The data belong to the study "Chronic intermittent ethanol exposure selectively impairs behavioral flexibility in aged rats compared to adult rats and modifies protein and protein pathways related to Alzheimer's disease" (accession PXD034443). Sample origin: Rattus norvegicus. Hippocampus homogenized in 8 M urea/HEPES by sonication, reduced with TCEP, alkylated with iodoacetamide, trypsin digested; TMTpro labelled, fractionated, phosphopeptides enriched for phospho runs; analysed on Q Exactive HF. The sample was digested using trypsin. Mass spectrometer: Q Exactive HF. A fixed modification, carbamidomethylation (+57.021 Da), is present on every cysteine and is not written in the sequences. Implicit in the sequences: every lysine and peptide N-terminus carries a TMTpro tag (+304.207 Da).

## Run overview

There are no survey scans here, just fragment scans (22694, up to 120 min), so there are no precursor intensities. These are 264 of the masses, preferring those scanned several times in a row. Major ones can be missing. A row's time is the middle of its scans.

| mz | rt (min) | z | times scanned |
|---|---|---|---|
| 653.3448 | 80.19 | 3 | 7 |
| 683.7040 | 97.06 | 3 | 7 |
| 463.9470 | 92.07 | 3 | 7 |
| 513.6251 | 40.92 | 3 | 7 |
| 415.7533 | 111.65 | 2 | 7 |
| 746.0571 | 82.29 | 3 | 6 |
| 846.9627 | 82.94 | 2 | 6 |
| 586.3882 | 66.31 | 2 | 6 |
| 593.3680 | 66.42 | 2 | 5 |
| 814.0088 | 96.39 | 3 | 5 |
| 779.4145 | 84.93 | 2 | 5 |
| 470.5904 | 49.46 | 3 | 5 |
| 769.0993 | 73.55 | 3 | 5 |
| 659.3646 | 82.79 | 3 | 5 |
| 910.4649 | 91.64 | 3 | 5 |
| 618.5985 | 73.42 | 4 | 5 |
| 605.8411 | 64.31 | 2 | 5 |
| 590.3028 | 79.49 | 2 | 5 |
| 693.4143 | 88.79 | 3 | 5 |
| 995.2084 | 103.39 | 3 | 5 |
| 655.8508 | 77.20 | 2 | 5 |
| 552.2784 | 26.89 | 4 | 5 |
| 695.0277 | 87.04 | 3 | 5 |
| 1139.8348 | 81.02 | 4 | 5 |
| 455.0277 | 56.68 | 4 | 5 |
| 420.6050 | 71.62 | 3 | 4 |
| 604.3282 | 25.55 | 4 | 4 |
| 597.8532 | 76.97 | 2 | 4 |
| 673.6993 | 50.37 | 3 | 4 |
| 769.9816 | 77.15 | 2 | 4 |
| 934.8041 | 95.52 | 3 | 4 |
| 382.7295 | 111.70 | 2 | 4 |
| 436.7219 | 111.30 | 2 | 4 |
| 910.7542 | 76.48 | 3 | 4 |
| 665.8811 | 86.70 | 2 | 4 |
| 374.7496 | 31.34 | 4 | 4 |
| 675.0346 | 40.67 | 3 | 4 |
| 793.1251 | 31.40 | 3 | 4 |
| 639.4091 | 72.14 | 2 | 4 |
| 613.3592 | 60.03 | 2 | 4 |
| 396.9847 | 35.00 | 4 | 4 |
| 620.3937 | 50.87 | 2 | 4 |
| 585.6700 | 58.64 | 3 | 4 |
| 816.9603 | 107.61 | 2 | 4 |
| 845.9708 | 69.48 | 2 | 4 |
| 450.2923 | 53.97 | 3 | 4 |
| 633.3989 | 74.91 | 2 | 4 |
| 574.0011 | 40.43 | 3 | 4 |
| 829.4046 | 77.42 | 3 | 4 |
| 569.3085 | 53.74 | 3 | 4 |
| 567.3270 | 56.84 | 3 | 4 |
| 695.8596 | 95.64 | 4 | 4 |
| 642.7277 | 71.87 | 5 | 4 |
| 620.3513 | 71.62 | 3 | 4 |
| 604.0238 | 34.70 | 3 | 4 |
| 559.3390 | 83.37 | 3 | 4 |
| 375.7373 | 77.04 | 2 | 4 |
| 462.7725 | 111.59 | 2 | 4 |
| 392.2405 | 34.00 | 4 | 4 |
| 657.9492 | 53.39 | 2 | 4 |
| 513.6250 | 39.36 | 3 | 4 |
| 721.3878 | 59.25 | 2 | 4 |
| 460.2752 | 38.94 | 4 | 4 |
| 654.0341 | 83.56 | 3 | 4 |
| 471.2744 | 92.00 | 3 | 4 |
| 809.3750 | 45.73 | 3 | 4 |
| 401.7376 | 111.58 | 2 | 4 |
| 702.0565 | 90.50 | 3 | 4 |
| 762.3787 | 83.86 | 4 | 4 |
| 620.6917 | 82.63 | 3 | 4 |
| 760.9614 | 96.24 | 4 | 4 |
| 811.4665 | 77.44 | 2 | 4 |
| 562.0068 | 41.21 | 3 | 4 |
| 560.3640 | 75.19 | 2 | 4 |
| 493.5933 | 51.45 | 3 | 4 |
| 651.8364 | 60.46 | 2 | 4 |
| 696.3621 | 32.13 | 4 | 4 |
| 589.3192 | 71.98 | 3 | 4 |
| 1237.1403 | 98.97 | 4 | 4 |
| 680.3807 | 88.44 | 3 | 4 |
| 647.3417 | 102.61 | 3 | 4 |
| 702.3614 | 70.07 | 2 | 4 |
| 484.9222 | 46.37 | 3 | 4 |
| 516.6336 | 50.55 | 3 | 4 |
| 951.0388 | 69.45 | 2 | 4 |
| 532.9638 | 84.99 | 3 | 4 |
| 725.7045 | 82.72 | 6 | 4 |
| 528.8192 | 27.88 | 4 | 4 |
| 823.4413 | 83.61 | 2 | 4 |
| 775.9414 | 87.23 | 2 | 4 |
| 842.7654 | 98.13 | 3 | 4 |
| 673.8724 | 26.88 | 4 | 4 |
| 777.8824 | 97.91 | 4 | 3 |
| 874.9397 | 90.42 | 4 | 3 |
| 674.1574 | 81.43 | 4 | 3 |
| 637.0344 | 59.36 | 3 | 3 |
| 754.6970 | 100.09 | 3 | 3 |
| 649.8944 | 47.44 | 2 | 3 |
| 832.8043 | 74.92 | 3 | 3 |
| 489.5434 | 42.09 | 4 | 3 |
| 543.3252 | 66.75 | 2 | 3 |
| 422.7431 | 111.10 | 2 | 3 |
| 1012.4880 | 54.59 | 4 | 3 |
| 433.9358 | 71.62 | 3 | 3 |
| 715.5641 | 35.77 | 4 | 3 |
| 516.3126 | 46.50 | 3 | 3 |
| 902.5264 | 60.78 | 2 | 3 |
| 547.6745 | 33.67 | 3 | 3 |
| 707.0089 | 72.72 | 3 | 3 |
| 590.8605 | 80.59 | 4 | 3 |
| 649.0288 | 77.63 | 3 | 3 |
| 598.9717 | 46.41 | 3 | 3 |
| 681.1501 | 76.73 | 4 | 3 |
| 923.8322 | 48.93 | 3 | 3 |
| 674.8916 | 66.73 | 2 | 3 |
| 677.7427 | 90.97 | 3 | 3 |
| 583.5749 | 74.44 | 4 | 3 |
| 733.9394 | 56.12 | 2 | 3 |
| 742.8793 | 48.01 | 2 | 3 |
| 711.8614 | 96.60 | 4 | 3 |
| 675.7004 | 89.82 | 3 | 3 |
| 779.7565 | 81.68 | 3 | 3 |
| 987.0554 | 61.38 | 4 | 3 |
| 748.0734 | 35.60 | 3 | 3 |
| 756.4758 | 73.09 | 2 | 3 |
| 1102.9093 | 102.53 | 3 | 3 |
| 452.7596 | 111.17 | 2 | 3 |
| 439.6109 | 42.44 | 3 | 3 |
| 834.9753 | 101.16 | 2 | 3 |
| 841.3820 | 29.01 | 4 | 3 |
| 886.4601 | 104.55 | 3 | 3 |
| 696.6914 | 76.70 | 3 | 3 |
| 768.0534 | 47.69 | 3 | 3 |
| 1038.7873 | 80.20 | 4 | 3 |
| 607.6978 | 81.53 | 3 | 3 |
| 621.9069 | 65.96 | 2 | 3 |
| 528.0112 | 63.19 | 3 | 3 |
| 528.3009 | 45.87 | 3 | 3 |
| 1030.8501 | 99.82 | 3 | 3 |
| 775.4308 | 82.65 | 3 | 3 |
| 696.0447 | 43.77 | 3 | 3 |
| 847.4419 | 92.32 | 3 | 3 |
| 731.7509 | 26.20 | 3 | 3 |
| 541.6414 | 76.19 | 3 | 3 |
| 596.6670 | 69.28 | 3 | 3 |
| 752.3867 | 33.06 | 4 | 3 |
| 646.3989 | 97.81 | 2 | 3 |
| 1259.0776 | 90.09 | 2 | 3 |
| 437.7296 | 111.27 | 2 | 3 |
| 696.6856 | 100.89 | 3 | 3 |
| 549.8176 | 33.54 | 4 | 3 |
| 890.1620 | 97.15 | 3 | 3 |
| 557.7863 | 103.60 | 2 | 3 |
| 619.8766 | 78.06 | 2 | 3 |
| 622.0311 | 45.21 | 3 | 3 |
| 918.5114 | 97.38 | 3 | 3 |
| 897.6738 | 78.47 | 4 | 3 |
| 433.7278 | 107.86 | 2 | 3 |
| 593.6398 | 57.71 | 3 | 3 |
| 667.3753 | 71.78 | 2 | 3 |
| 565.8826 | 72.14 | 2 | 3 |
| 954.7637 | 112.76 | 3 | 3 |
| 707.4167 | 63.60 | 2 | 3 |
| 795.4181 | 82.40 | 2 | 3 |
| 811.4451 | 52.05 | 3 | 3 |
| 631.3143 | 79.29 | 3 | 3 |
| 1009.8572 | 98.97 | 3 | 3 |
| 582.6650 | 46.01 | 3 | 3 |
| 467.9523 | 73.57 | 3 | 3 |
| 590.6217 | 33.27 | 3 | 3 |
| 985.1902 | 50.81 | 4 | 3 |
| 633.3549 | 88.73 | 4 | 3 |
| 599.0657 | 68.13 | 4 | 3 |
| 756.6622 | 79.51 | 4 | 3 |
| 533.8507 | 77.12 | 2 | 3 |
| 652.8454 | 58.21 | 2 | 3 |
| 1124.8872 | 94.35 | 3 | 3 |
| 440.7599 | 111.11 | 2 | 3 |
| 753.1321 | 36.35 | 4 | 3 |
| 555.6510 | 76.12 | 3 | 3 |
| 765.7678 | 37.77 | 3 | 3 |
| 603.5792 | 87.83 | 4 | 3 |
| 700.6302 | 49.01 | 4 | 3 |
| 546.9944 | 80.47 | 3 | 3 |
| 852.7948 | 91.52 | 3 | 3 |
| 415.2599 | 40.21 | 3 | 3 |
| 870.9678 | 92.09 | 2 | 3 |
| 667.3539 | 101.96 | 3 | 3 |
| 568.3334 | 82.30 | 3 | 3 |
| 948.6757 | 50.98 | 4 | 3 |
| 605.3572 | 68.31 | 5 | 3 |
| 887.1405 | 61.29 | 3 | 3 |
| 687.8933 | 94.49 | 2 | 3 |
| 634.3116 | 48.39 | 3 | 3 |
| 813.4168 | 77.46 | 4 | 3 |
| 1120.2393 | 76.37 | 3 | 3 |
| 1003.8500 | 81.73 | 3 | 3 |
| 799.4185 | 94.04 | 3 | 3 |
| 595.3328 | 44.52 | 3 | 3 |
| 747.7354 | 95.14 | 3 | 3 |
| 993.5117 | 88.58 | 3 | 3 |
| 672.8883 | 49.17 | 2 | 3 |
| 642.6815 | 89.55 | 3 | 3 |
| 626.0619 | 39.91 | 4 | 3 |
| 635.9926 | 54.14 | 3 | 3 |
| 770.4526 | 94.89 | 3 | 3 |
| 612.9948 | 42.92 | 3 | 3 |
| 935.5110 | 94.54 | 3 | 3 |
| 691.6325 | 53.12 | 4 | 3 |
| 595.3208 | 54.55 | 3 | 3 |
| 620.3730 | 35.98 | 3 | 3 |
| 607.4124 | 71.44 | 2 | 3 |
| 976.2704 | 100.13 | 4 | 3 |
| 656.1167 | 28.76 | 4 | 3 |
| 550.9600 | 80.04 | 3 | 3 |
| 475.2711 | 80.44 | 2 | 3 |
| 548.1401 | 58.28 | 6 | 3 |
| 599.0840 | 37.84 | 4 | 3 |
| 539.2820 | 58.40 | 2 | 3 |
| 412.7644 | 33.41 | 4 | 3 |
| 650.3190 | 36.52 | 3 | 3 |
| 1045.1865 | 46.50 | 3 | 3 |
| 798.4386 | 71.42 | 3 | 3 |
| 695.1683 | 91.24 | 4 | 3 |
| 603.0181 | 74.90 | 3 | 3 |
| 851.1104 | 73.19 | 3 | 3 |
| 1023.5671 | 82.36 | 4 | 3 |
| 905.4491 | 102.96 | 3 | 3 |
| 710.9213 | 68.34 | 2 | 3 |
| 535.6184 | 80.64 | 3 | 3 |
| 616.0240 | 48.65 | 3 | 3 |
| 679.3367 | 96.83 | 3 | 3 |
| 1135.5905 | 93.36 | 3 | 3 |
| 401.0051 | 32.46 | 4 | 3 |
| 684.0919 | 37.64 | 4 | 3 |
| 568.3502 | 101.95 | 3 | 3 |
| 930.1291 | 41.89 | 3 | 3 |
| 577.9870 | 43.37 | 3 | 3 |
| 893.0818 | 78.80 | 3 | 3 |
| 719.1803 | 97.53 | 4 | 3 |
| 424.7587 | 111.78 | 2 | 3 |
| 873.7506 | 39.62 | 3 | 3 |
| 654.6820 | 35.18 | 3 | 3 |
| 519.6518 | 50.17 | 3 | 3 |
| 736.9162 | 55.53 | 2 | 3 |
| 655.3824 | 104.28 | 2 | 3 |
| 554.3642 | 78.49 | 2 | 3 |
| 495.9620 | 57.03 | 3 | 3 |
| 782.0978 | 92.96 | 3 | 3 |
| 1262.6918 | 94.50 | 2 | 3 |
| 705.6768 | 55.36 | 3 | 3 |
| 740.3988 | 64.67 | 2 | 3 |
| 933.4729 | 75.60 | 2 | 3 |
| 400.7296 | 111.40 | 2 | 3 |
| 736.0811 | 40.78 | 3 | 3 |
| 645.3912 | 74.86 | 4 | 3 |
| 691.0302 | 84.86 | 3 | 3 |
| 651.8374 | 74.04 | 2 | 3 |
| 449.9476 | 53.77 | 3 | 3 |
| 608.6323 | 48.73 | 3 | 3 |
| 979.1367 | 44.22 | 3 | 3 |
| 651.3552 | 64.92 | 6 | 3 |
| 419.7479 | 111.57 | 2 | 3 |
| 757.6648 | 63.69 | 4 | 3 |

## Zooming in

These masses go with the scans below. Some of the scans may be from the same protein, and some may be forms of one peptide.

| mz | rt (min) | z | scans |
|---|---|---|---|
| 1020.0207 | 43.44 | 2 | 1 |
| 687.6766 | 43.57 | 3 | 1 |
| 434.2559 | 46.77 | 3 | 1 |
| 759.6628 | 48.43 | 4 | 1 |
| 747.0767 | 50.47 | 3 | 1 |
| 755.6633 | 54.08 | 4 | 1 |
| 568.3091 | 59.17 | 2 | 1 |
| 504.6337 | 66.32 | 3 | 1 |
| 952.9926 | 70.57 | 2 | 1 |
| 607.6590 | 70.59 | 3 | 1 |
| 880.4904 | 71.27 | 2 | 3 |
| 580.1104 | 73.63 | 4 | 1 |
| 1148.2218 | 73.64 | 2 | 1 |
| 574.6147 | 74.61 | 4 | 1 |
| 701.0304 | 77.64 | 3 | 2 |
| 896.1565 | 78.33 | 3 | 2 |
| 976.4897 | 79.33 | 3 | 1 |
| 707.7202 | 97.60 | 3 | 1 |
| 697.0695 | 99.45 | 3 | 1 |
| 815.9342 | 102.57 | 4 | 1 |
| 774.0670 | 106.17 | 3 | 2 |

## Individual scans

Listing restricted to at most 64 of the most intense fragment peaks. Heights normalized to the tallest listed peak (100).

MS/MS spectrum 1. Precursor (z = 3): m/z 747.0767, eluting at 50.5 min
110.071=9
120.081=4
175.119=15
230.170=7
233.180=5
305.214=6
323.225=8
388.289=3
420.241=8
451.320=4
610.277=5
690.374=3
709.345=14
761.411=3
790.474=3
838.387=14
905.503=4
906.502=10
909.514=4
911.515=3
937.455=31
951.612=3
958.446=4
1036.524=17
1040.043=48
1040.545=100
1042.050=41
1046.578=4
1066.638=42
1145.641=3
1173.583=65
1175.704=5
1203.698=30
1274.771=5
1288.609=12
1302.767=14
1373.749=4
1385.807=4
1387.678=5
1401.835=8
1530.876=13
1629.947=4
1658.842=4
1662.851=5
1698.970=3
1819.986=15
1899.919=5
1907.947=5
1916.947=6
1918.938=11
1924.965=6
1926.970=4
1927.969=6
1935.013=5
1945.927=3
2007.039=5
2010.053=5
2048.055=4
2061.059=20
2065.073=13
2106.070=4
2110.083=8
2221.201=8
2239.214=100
Annotation:
y1 175.119
y4 610.277
y5 709.345
y6 838.387
y7 937.455
y8 1036.524
y9 1173.583
y10 1288.609
y11 1387.678
y12 1819.986
b1 420.241
b3 951.612
b4 1066.638
b5 1203.698
b6 1302.767
b7 1401.835
b8 1530.876
b9 1629.947
a5 1175.704
a6 1274.771
parent 2239.214
H immonium 110.071
F immonium 120.081
whole tag 305.214
Best match: DKVDHVVEVCFQR (prob. 0.99)
From: Cullin-4A (Cul4a, B2RYJ3)

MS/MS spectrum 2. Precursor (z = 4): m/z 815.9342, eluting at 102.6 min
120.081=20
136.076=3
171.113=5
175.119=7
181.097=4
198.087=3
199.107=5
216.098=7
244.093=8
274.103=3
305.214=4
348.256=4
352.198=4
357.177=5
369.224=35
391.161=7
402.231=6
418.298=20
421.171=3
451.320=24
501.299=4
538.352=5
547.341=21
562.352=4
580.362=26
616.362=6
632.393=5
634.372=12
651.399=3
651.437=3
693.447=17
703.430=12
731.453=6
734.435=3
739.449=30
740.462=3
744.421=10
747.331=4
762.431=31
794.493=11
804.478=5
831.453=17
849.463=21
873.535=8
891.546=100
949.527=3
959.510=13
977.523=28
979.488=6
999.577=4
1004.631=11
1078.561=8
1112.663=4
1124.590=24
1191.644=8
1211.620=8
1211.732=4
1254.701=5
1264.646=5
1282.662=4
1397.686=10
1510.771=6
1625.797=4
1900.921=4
Annotation:
y1 451.320
y2 580.362
y3 693.447
y4 794.493
y5 891.546
y6 1004.631
b1 418.298
b2 547.341
b3 634.372
b4 762.431
b5 849.463
b6 977.523
b7 1124.590
b8 1211.620
b9 1282.662
b10 1397.686
b11 1510.771
b12 1625.797
b14 1900.921
y2-18 562.352
y5-18 873.535
b3-18 616.362
b4-18 744.421
b5-18 831.453
b6-18 959.510
b9-18 1264.646
a4 734.435
a6 949.527
int(PT-28) 171.113
int(PT-18) 181.097
int(SQ-18) 198.087
int(PT) 199.107
int(SQ) 216.098
int(DQ) 244.093
int(SAD) 274.103
int(LDQ) 357.177
int(DQF) 391.161
int(FSAD) 421.171
F immonium 120.081
whole tag 305.214
Best match: LESQSQFSADLDQFDQLLPTLEK (prob. 0.99)
From: Nuclear receptor coactivator (Ncoa1, A0A8I6GLM3)

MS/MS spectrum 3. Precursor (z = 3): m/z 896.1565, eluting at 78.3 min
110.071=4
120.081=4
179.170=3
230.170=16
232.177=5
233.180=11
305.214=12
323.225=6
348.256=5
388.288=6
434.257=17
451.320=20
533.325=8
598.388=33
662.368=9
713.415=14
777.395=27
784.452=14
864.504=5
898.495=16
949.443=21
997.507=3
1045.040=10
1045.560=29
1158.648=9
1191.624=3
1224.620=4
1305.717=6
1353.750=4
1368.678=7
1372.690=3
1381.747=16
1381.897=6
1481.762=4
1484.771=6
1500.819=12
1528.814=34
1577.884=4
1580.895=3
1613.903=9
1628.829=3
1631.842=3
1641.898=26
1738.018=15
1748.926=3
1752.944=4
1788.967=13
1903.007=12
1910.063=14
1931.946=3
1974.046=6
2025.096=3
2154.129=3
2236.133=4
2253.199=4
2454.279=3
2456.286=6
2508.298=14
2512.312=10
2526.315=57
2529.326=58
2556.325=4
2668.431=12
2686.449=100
Annotation:
y1 451.320
y2 598.388
y3 713.415
y4 784.452
y5 898.495
y6 1045.560
y7 1158.648
y8 1305.717
y9 1738.018
y11 1910.063
y12 2025.096
y13 2154.129
y14 2253.199
b1 434.257
b2 533.325
b3 662.368
b4 777.395
b6 949.443
b7 1381.747
b8 1528.814
b9 1641.898
b10 1788.967
b11 1903.007
b12 1974.046
b13^2 1045.040
b14 2236.133
a7 1353.750
a8 1500.819
a9 1613.903
parent 2686.449
F immonium 120.081
whole tag 305.214
Best match: EVEDGDKFIFNADFK (prob. 0.99)
From: Cullin-4A (Cul4a, B2RYJ3)

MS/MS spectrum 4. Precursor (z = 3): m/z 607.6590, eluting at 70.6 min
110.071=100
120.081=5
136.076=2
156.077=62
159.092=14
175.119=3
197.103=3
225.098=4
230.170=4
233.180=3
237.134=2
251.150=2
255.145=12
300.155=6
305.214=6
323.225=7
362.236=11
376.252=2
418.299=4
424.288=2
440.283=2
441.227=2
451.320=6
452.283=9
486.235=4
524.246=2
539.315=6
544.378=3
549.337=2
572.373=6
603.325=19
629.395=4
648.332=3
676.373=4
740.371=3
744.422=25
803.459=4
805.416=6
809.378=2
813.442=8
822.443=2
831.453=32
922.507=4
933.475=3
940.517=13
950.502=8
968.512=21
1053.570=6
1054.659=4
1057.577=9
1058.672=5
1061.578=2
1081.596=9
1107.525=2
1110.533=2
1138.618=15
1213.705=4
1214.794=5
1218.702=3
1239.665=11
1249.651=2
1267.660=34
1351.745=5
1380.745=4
Annotation:
y1 156.077
y2 255.145
y3 441.227
y6 740.371
b1 362.236
b3 572.373
b4 629.395
b5 744.422
b6 831.453
b7 968.512
b8 1081.596
b9 1138.618
b10 1267.660
b11 1380.745
y2-18 237.134
b6-18 813.442
b7-18 950.502
b10-18 1249.651
a3 544.378
a6 803.459
a7 940.517
a10 1239.665
int(SH-28) 197.103
int(SH) 225.098
int(HL) 251.150
int(LGE) 300.155
int(GEIW) 486.235
H immonium 110.071
W immonium 159.092
whole tag 305.214
Best match: GPLGDSHLGEIWVH (prob. 0.99)
From: Disco-interacting protein 2 homolog C (Dip2c, D3ZZB0)

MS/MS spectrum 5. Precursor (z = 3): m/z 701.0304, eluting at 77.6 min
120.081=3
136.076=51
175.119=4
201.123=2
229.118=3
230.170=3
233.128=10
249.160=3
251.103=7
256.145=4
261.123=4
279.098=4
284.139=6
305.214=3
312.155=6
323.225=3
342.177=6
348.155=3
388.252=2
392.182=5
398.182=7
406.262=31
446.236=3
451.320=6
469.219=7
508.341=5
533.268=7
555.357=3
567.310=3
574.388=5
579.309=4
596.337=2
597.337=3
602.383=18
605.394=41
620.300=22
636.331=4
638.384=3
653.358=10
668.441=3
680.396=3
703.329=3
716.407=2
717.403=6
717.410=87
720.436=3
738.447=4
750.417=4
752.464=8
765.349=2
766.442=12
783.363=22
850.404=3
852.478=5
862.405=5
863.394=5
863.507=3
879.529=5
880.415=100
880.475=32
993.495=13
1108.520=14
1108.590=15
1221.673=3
Annotation:
y1 175.119
y4 446.236
y5 533.268
y6 620.300
y7 783.363
y7^2 392.182
y8 880.415
y9 993.495
y10 1108.520
b1 406.262
b3 602.383
b4 717.410
b5 880.475
b7 1108.590
b8 1221.673
y3-17 342.177
y7-18 765.349
y8-18 862.405
y8-17 863.394
a3 574.388
a5 852.478
int(ID-28) 201.123
int(ID) 229.118
int(PY-28) 233.128
int(YS) 251.103
int(PY) 261.123
int(DY) 279.098
int(PVD) 312.155
int(PYS) 348.155
int(PVDYID) 703.329
Y immonium 136.076
whole tag 305.214
Best match: TPVDYIDLPYSSSPSR (prob. 0.99)
From: RCG57450 (rCG_57450, A6JH59)

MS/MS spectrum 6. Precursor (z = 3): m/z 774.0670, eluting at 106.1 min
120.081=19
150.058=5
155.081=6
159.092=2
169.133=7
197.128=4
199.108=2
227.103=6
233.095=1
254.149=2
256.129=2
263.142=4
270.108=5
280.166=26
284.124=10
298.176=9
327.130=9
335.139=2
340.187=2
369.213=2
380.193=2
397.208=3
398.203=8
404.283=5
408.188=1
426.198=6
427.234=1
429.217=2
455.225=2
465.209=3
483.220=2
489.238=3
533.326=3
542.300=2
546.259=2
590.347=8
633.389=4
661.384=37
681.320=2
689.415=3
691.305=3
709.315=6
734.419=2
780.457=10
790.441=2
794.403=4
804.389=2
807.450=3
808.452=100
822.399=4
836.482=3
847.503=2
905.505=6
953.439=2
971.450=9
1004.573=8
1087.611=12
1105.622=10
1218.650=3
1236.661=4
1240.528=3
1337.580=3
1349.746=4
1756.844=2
Annotation:
y1 150.058
y2 263.142
y4 489.238
y5 546.259
y10 971.450
b1 404.283
b2 533.326
b3 590.347
b4 661.384
b5 808.452
b6 905.505
b7 1004.573
b8 1105.622
b9 1236.661
b10 1349.746
y10-18 953.439
b5-18 790.441
b8-18 1087.611
b9-18 1218.650
a4 633.389
a5 780.457
int(PG) 155.081
int(PV-28) 169.133
int(PV) 197.128
int(PE-28) 199.108
int(PE) 227.103
int(TM) 233.095
int(VGP) 254.149
int(PGD) 270.108
int(PVT-18) 280.166
int(GPE) 284.124
int(PVT) 298.176
int(PGDG) 327.130
int(PEL) 340.187
int(GPEL) 397.208
int(PGDGV) 426.198
int(PVTM) 429.217
int(PGDGVG) 483.220
int(PVTML) 542.300
F immonium 120.081
Best match: VEGAFPVTMLPGDGVGPELM (prob. 0.99)
From: Isocitrate dehydrogenase [NAD] subunit beta, mitochondrial (Idh3B, Q68FX0)

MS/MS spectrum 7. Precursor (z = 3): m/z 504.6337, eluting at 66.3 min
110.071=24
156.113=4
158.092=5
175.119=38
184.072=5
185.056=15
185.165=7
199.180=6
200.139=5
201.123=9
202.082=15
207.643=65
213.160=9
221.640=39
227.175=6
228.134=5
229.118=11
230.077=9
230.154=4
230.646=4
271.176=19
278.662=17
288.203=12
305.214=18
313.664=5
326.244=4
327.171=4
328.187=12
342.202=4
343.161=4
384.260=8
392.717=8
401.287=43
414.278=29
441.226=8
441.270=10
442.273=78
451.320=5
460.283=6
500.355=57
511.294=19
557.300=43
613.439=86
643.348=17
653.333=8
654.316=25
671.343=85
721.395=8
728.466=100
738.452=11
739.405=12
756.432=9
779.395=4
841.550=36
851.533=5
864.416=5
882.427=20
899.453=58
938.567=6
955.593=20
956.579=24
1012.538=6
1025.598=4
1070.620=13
Annotation:
y1 175.119
y2 288.203
y3 401.287
y4 500.355
y5 613.439
y6 728.466
y7 841.550
y8 955.593
y9 1070.620
b1 442.273
b1^2 221.640
b2 557.300
b3 671.343
b4^2 392.717
b5 899.453
b6 1012.538
y1-17 158.092
y2-17 271.176
y3-17 384.260
y8-17 938.567
b3-18 653.333
b3-17 654.316
b3-18^2 327.171
b5-17 882.427
b5-18^2 441.226
a1 414.278
a3 643.348
int(LV-28) 185.165
int(II-28) 199.180
int(NL-28) 200.139
int(LD-28) 201.123
int(N[Deamidated]N-28) 202.082
int(LV) 213.160
int(II) 227.175
int(NL) 228.134
int(LD) 229.118
int(N[Deamidated]N) 230.077
int(LVI) 326.244
int(DLV) 328.187
int(LDL) 342.202
int(N[Deamidated]NL) 343.161
int(LDLV) 441.270
H immonium 110.071
whole tag 305.214
Best match: HN[Deamidated]NLDLVIIR (prob. 0.85) / HNN[Deamidated]LDLVIIR (prob. 0.15)
From: Isocitrate dehydrogenase [NAD] subunit beta, mitochondrial (Idh3B, Q68FX0)

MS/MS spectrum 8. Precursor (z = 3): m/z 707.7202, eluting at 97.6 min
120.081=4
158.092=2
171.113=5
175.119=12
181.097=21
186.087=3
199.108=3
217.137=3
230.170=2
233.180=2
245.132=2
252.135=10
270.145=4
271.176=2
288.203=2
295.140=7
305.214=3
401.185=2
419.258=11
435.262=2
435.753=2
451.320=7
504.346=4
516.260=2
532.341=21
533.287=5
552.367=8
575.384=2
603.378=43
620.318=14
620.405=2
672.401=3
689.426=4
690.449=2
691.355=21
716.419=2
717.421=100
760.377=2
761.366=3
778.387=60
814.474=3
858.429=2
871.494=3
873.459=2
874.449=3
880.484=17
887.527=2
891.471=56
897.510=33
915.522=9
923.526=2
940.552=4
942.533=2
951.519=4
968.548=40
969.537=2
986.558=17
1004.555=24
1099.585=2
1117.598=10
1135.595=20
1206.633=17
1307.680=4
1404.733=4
Annotation:
y1 175.119
y2 288.203
y4 533.287
y5 620.318
y6 691.355
y7 778.387
y8 891.471
y9 1004.555
y10 1135.595
y11 1206.633
y12 1307.680
y13 1404.733
b1 419.258
b2 532.341
b3 603.378
b4 717.421
b5 814.474
b6 915.522
b7 986.558
b8 1117.598
y1-17 158.092
y2-17 271.176
y4-17 516.260
y7-18 760.377
y7-17 761.366
y8-18 873.459
y8-17 874.449
b6-18 897.510
b7-18 968.548
b7-17 969.537
b8-18 1099.585
a2 504.346
a3 575.384
a4 689.426
a6 887.527
int(PT-28) 171.113
int(PT-18) 181.097
int(AN) 186.087
int(PT) 199.108
int(ML-28) 217.137
int(ML) 245.132
int(PTA-18) 252.135
int(PTA) 270.145
int(PTAM) 401.185
whole tag 305.214
Best match: NIANPTAMLLSASNMLR (prob. 0.99)
From: Isocitrate dehydrogenase [NAD] subunit beta, mitochondrial (Idh3B, Q68FX0)

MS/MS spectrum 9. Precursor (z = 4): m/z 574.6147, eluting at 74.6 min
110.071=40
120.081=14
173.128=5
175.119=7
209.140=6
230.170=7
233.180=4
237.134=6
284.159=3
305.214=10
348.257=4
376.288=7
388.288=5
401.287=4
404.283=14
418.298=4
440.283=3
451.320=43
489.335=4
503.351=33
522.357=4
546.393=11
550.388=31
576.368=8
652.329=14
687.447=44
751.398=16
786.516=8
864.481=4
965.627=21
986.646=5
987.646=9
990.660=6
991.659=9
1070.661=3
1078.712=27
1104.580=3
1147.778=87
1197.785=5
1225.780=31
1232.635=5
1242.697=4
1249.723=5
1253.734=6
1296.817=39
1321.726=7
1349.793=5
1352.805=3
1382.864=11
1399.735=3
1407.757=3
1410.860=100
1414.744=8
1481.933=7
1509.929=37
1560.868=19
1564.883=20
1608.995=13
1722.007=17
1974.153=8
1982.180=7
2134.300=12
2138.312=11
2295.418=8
Annotation:
y1 451.320
y2 550.388
y3 687.447
y4 786.516
y7 1070.661
b3 965.627
b4 1078.712
b5 1225.780
b6 1296.817
b7 1410.860
b8 1509.929
b9 1608.995
a5 1197.785
a7 1382.864
a8 1481.933
int(VH-28) 209.140
int(VH) 237.134
H immonium 110.071
F immonium 120.081
whole tag 305.214
Best match: KLDLFANVVHVK (prob. 0.98)
From: Isocitrate dehydrogenase [NAD] subunit beta, mitochondrial (Idh3B, Q68FX0)

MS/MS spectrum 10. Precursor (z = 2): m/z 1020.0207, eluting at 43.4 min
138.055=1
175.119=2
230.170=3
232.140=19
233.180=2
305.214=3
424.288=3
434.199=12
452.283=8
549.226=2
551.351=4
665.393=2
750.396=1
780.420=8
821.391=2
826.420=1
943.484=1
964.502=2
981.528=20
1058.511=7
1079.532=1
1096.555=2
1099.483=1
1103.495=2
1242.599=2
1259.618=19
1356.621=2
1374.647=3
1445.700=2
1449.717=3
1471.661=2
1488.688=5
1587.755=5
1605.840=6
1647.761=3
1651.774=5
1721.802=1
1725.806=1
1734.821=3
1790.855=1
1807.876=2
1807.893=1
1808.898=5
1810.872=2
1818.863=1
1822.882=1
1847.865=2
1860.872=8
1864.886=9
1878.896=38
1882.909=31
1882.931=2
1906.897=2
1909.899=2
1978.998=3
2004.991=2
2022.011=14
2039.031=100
Annotation:
y1 175.119
y2 232.140
y4 434.199
y5 549.226
y6 981.528
y7 1096.555
y8 1259.618
y9 1374.647
y10 1488.688
y11 1587.755
b1 452.283
b2 551.351
b3 665.393
b4 780.420
b5 943.484
b6 1058.511
b8 1605.840
b10 1807.893
y6-17 964.502
y7-17 1079.532
y8-17 1242.599
y10-17 1471.661
a1 424.288
parent 2039.031
int(DKDS) 750.396
whole tag 305.214
Best match: FVNDYDKDSDGR (prob. 0.99)
From: Reticulocalbin-2 (Rcn2, Q62703)

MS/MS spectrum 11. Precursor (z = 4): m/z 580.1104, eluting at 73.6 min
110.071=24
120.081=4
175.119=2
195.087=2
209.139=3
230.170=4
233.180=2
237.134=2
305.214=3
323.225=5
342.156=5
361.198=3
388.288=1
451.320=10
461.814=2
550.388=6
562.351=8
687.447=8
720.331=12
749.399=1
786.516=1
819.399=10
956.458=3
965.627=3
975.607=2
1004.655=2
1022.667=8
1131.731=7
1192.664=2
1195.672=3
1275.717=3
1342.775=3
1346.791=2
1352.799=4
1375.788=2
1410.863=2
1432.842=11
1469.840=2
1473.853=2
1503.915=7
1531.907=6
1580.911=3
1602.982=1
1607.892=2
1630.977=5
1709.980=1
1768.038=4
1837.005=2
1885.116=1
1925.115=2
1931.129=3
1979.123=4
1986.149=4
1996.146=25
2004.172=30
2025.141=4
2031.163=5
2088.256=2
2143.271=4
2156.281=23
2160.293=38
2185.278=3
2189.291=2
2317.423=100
Annotation: no ion series assigned
Best match: unidentified

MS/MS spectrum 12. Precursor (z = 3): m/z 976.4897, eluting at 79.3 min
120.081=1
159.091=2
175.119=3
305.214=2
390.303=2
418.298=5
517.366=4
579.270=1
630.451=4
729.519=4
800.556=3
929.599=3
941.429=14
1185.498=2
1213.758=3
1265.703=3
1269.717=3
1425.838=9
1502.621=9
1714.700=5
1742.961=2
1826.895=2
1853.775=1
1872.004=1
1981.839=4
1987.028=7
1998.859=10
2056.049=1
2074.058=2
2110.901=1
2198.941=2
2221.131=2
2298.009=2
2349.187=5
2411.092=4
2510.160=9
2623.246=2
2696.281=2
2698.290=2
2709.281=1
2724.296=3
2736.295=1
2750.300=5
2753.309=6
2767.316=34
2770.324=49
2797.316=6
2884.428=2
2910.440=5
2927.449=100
Annotation:
y1 175.119
y4 579.270
y7 941.429
y9 1185.498
y12 1502.621
y14 1714.700
y16 1998.859
y18 2198.941
y19 2298.009
y20 2411.092
y21 2510.160
b1 418.298
b2 517.366
b3 630.451
b4 729.519
b5 800.556
b6 929.599
b8 1213.758
b10 1425.838
b13 1742.961
b14 1872.004
b15 1987.028
b16 2074.058
b17 2221.131
b18 2349.187
y15-17 1853.775
y16-17 1981.839
b16-18 2056.049
b21-17 2736.295
a1 390.303
parent 2927.449
F immonium 120.081
W immonium 159.091
whole tag 305.214
Best match: IVIVAEQRPDSTEEDSFQWMSR (prob. 0.99)
From: Disco-interacting protein 2 homolog C (Dip2c, D3ZZB0)

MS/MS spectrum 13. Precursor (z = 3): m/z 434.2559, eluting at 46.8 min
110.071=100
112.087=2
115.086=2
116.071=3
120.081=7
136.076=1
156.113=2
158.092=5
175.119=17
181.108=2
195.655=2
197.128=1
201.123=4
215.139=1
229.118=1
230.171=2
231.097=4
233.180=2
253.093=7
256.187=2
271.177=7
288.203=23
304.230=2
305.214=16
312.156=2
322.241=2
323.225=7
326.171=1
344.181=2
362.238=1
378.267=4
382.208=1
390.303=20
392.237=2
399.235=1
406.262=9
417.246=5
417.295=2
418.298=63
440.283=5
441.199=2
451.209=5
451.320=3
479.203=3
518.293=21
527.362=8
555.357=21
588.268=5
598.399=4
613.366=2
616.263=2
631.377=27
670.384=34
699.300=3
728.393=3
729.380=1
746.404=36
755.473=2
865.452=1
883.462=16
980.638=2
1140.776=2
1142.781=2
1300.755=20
Annotation:
y1 175.119
y2 288.203
y3 417.246
y4 518.293
y5 631.377
y6 746.404
y7 883.462
b1 418.298
b2 555.357
b3 670.384
b4^2 392.237
y1-17 158.092
y2-17 271.177
y3-18 399.235
y5-18 613.366
y6-18 728.393
y6-17 729.380
y7-18 865.452
a1 390.303
a2 527.362
parent 1300.755
int(LT-18) 197.128
int(DL-28) 201.123
int(LT) 215.139
int(DL) 229.118
int(TE) 231.097
int(HD) 253.093
int(LTE-18) 326.171
int(LTE) 344.181
H immonium 110.071
R-17 immonium 112.087
whole tag 305.214
Best match: IHDLTELR (prob. 0.99)
From: WD repeat-containing protein 19 (Wdr19, F1LV01)

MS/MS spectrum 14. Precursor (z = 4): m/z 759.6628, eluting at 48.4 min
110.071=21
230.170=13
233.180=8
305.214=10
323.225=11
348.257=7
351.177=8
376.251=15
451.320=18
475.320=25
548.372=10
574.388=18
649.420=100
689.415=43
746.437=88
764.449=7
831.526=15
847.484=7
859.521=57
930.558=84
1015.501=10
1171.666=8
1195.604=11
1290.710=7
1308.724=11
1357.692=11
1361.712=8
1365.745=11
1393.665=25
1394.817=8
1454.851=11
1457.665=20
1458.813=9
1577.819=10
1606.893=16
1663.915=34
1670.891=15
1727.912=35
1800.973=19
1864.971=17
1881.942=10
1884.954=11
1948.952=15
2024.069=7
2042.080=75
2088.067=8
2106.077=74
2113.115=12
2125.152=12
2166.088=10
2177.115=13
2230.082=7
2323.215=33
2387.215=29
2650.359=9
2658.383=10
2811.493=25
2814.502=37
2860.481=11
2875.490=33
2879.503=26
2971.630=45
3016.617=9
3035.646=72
Annotation:
y1 451.320
y3 649.420
y4 764.449
y7 1458.813
y9 1670.891
y10 1727.912
y11 1864.971
y14 2106.077
y15 2177.115
b1 376.251
b2 475.320
b3 574.388
b4 689.415
b5 746.437
b6 859.521
b7 930.558
b10 1171.666
b11 1308.724
b12 1365.745
b14 1577.819
b16 2125.152
b18 2387.215
y5-64 847.484
y7-64 1394.817
y9-64 1606.893
y10-64 1663.915
y11-64 1800.973
y14-64 2042.080
y14-18 2088.067
y15-64 2113.115
b11-18 1290.710
b18-64 2323.215
a1 348.257
a6 831.526
parent 3035.646
H immonium 110.071
whole tag 305.214
Best match: AVVN[Deamidated]GLAPGSHGPDKDM[Oxidation]DPTK (prob. 0.99)
From: RCG57450 (rCG_57450, A6JH59)

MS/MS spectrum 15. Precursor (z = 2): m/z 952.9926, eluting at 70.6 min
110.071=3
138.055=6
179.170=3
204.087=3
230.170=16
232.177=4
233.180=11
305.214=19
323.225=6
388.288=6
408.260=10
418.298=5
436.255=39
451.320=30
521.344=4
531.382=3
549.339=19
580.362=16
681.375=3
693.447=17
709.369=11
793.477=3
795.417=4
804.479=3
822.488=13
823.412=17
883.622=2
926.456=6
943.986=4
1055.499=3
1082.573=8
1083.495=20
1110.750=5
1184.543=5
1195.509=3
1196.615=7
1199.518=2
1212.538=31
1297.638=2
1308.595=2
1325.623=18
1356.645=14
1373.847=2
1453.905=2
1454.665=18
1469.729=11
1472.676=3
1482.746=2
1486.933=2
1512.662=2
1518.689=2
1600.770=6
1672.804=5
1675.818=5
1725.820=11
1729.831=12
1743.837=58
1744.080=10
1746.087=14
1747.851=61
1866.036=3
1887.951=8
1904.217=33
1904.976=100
Annotation:
y1 451.320
y2 580.362
y3 693.447
y4 822.488
y6 1082.573
y7 1196.615
y8 1356.645
y9 1469.729
b1 436.255
b2 549.339
b3 709.369
b4 823.412
b6 1083.495
b7 1212.538
b8 1325.623
b9 1454.665
y4-18 804.479
b7-17 1195.509
b8-17 1308.595
a1 408.260
a2 521.344
a3 681.375
a4 795.417
a6 1055.499
a7 1184.543
parent-18^2 943.986
parent 1904.976
whole tag 305.214
Best match: MICNMEELEK (prob. 0.99)
From: Importin 9 (Ipo9, D4A857)

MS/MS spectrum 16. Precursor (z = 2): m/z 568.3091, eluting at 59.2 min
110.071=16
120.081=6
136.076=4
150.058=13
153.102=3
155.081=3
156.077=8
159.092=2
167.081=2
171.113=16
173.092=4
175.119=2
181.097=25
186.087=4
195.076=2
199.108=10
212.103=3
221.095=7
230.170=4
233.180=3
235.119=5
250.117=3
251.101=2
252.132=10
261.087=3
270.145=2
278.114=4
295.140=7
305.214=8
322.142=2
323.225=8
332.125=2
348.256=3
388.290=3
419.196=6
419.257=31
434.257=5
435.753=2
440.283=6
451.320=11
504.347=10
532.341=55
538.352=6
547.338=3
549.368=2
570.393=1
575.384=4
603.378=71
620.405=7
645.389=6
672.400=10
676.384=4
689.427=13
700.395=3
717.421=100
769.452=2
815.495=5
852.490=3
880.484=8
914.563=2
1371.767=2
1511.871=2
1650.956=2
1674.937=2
Against scan 8, the neutral mass is about 985.54 Da lighter. The peaks in common include scan 8's b1, b2, b3 and b4. Moved by the same mass: scan 8's y10 to 150.058 (y1 here), y11 to 221.095 (y2 here), y12 to 322.142 (y3 here), y13 to 419.196 (y4 here).
Annotation:
y1 150.058
y2 221.095
y3 322.142
y4 419.196
b1 419.257
b2 532.341
b3 603.378
b4 717.421
b4-17 700.395
a2 504.347
a3 575.384
a4 689.427
int(TA-18) 155.081
int(PT-28) 171.113
int(TA) 173.092
int(PT-18) 181.097
int(AN) 186.087
int(PT) 199.108
int(NP) 212.103
int(PTA) 270.145
whole tag 305.214
Best match: NIANPTAM (prob. 0.99)
From: Isocitrate dehydrogenase [NAD] subunit beta, mitochondrial (Idh3B, Q68FX0)

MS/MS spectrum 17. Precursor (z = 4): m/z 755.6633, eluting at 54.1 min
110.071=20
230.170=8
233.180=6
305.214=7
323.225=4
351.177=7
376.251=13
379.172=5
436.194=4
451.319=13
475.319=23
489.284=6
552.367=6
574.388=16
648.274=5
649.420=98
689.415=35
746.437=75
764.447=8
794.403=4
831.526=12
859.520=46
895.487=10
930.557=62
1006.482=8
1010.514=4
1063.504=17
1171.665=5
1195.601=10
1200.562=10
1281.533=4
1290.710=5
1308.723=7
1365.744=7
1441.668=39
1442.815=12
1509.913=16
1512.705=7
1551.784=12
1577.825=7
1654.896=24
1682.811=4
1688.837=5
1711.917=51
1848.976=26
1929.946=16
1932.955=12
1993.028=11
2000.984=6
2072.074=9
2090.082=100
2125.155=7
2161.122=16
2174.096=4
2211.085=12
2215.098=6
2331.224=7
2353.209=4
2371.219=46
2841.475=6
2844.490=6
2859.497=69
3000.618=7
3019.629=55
Compared with scan 14, the neutral mass is about 16.00 Da lighter. Shared peaks include scan 14's b10, b11, b12, b14, b16, y1, y3 and y4. Moved by the same mass: that scan's b18 to 2371.219, y7 to 1442.815, y9 to 1654.896, y10 to 1711.917, y11 to 1848.976.
Annotation:
y1 451.319
y2 552.367
y3 649.420
y4 764.447
y5 895.487
y6 1010.514
y7 1442.815
y9 1654.896
y10 1711.917
y11 1848.976
y13 1993.028
y14 2090.082
y15 2161.122
y17 2331.224
b1 376.251
b2 475.319
b3 574.388
b4 689.415
b5 746.437
b6 859.520
b7 930.557
b10 1171.665
b11 1308.723
b12 1365.744
b14 1577.825
b16 2125.155
b18 2371.219
y14-18 2072.074
b11-18 1290.710
b18-18 2353.209
a6 831.526
parent 3019.629
int(PGSH) 379.172
int(PGSHG) 436.194
int(DKDM) 794.403
int(PDKDMD) 1006.482
H immonium 110.071
whole tag 305.214
Best match: AVVN[Deamidated]GLAPGSHGPDKDMDPTK (prob. 0.99)
From: RCG57450 (rCG_57450, A6JH59)

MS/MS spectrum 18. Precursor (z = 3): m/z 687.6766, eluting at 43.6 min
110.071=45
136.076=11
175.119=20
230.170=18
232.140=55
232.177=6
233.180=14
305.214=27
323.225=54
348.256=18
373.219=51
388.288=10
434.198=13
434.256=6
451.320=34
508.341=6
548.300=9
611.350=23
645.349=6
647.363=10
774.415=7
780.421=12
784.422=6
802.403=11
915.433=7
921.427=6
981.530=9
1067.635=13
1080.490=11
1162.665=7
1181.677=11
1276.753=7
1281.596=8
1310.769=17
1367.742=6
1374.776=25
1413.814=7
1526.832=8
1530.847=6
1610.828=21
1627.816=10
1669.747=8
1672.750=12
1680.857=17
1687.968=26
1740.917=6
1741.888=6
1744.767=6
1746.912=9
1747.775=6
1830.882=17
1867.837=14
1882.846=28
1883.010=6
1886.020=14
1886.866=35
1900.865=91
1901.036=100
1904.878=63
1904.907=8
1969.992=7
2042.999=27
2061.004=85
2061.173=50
Annotation:
y1 175.119
y2 232.140
y4 434.198
y6 981.530
y8 1281.596
b4 780.421
b6 1080.490
b8 1627.816
b10^2 915.433
parent 2061.004
Y immonium 136.076
whole tag 305.214
Best match: FVNDYDKDSDGR with a sodium ion in place of a proton (+21.982 Da); the site is not settled (prob. 0.40) / none of these (prob. 0.60)
From: Reticulocalbin-2 (Rcn2, Q62703), if the peptide is right

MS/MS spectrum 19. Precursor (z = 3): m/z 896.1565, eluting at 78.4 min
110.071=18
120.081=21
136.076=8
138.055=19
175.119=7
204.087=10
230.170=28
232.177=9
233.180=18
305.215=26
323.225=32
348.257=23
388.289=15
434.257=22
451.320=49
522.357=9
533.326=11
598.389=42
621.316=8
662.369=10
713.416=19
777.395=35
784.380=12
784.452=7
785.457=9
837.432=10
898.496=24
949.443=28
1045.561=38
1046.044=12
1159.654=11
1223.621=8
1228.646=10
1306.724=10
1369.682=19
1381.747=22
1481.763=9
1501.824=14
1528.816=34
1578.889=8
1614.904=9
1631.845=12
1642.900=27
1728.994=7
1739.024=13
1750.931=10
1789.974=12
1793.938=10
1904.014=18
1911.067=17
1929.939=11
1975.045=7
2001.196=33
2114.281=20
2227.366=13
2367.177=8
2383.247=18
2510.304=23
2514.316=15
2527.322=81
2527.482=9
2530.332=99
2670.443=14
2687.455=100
The same precursor as scan 3 and at about the same time. Recurring here: that scan's b7, b8, y1, y2, y3, y4, y5 and y6.
Annotation:
y1 451.320
y2 598.389
y3 713.416
y4 784.452
y5 898.496
y6 1045.561
b1 434.257
b2 533.326
b3 662.369
b4 777.395
b6 949.443
b7 1381.747
b8 1528.816
F immonium 120.081
whole tag 305.215
Best match: EVEDGDKFIFNADFK (prob. 0.99)
From: Cullin-4A (Cul4a, B2RYJ3)

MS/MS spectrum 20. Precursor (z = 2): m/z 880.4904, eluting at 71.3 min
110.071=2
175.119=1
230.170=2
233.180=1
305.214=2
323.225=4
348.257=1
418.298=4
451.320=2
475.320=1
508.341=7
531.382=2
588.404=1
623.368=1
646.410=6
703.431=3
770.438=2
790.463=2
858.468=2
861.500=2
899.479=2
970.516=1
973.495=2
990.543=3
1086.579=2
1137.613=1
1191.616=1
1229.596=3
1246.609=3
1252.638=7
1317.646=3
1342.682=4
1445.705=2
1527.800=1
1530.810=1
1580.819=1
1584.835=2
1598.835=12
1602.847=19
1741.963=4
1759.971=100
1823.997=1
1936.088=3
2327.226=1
Annotation:
y1 451.320
y2 508.341
y3 623.368
y4 770.438
y5 899.479
y6 970.516
y9 1229.596
y10 1342.682
b1 418.298
b2 531.382
b3 646.410
b4 703.431
b5 790.463
b6 861.500
b7 990.543
b8 1137.613
b9 1252.638
parent 1759.971
whole tag 305.214
Best match: LLDGSAEFDGK (prob. 0.99)
From: Immunoglobulin superfamily member 21 (Igsf21, M0RAS4)

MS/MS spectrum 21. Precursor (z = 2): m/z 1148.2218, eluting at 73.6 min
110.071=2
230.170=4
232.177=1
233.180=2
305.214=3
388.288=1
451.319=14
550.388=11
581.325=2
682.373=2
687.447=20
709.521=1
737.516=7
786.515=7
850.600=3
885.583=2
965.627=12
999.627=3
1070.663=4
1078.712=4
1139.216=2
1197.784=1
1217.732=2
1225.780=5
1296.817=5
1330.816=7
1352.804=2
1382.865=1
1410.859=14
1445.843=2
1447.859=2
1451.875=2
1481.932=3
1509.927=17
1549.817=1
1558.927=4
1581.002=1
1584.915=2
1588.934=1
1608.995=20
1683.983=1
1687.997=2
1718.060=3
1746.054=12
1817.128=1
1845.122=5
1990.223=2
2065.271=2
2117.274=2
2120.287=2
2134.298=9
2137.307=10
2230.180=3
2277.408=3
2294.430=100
The same neutral mass as scan 9, at another charge. Shared peaks include scan 9's b7, b8, b9, y1, y2, y3, y4 and y7.
Annotation:
y1 451.319
y2 550.388
y3 687.447
y4 786.515
y5 885.583
y6 999.627
y7 1070.663
y8 1217.732
y9 1330.816
y10 1445.843
y11 1558.927
b1 737.516
b2 850.600
b3 965.627
b4 1078.712
b5 1225.780
b6 1296.817
b7 1410.859
b8 1509.927
b9 1608.995
b10 1746.054
b11 1845.122
a1 709.521
a5 1197.784
a7 1382.865
a8 1481.932
a9 1581.002
a10 1718.060
a11 1817.128
parent-18^2 1139.216
H immonium 110.071
whole tag 305.214
Best match: KLDLFANVVHVK (prob. 0.99)
From: Isocitrate dehydrogenase [NAD] subunit beta, mitochondrial (Idh3B, Q68FX0)

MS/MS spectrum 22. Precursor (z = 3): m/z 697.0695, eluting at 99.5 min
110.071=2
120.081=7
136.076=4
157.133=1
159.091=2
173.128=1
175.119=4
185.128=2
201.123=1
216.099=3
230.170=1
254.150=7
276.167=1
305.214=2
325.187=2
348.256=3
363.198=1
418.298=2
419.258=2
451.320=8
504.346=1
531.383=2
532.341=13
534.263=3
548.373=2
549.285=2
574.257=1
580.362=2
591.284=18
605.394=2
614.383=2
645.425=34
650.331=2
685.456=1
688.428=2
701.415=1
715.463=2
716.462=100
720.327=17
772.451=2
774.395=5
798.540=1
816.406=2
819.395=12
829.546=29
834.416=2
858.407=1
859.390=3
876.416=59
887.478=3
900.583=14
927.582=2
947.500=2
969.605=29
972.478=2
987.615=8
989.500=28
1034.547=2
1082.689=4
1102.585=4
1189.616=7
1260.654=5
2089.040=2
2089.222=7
Annotation:
y1 175.119
y2 276.167
y3 363.198
y5 534.263
y6 591.284
y7 720.327
y8 819.395
y9 876.416
y10 989.500
y11 1102.585
y12 1189.616
y13 1260.654
b2 419.258
b3 532.341
b4 645.425
b5 716.462
b6 829.546
b7 900.583
b8 987.615
y6-17 574.257
y9-18 858.407
y9-17 859.390
y10-17 972.478
b8-18 969.605
b9-18 1082.689
a3 504.346
int(LA-28) 157.133
int(SL-28) 173.128
int(LA) 185.128
int(SL) 201.123
whole tag 305.214
Best match: GGILAIASLIGVEGGNSTR (prob. 0.99)
From: Serine/threonine-protein kinase mTOR (Mtor, P42346)

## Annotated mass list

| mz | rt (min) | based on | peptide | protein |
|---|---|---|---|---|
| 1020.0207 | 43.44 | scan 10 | FVNDYDKDSDGR | Rcn2 |
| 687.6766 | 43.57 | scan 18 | FVNDYDKDSDGR + a sodium ion in place of a proton (+21.982 Da) (site open) (only a guess) | Rcn2, if the peptide is right |
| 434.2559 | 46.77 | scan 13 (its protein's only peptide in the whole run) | IHDLTELR | Wdr19 (rests on one peptide) |
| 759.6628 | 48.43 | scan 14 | AVVN[Deamidated]GLAPGSHGPDKDM[Oxidation]DPTK | RCG57450 (A6JH59) |
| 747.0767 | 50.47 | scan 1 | DKVDHVVEVCFQR | Cul4a |
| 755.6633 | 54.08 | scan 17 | AVVN[Deamidated]GLAPGSHGPDKDMDPTK | RCG57450 (A6JH59) |
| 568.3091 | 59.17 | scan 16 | NIANPTAM | Idh3B |
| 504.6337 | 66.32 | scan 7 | HN[Deamidated]NLDLVIIR (site uncertain) | Idh3B |
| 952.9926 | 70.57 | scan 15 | MICNMEELEK | Ipo9 |
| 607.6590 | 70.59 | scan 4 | GPLGDSHLGEIWVH | Dip2c |
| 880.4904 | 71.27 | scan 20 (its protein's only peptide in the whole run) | LLDGSAEFDGK | Igsf21 (rests on one peptide) |
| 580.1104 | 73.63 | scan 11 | no label | - |
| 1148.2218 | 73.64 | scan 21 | KLDLFANVVHVK | Idh3B |
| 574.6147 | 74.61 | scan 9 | KLDLFANVVHVK | Idh3B |
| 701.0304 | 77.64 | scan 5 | TPVDYIDLPYSSSPSR | RCG57450 (A6JH59) |
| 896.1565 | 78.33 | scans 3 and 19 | EVEDGDKFIFNADFK | Cul4a |
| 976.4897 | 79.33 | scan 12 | IVIVAEQRPDSTEEDSFQWMSR | Dip2c |
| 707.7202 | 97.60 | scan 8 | NIANPTAMLLSASNMLR | Idh3B |
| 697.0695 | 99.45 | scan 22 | GGILAIASLIGVEGGNSTR | Mtor |
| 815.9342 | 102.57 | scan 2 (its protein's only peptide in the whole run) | LESQSQFSADLDQFDQLLPTLEK | Ncoa1 (rests on one peptide) |
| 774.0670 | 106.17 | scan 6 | VEGAFPVTMLPGDGVGPELM | Idh3B |

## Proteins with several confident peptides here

- Scans 1, 3 and 19: 2 peptides of Cullin-4A (Cul4a, B2RYJ3). These scans cover residues 370-382 and 647-661 of its 759 residues.
- Scans 4 and 12: 2 peptides of Disco-interacting protein 2 homolog C (Dip2c, D3ZZB0). These scans cover residues 896-917 and 1424-1437 of its 1616 residues.
- Scans 5, 14 and 17: 2 peptides of RCG57450 (rCG_57450, A6JH59). These scans cover residues 12-32 and 583-598 of its 684 residues.
- Scans 6, 7, 8, 9, 16 and 21: 5 peptides of Isocitrate dehydrogenase [NAD] subunit beta, mitochondrial (Idh3B, Q68FX0). These scans cover residues 45-64, 135-146, 155-164 and 318-334 of its 385 residues.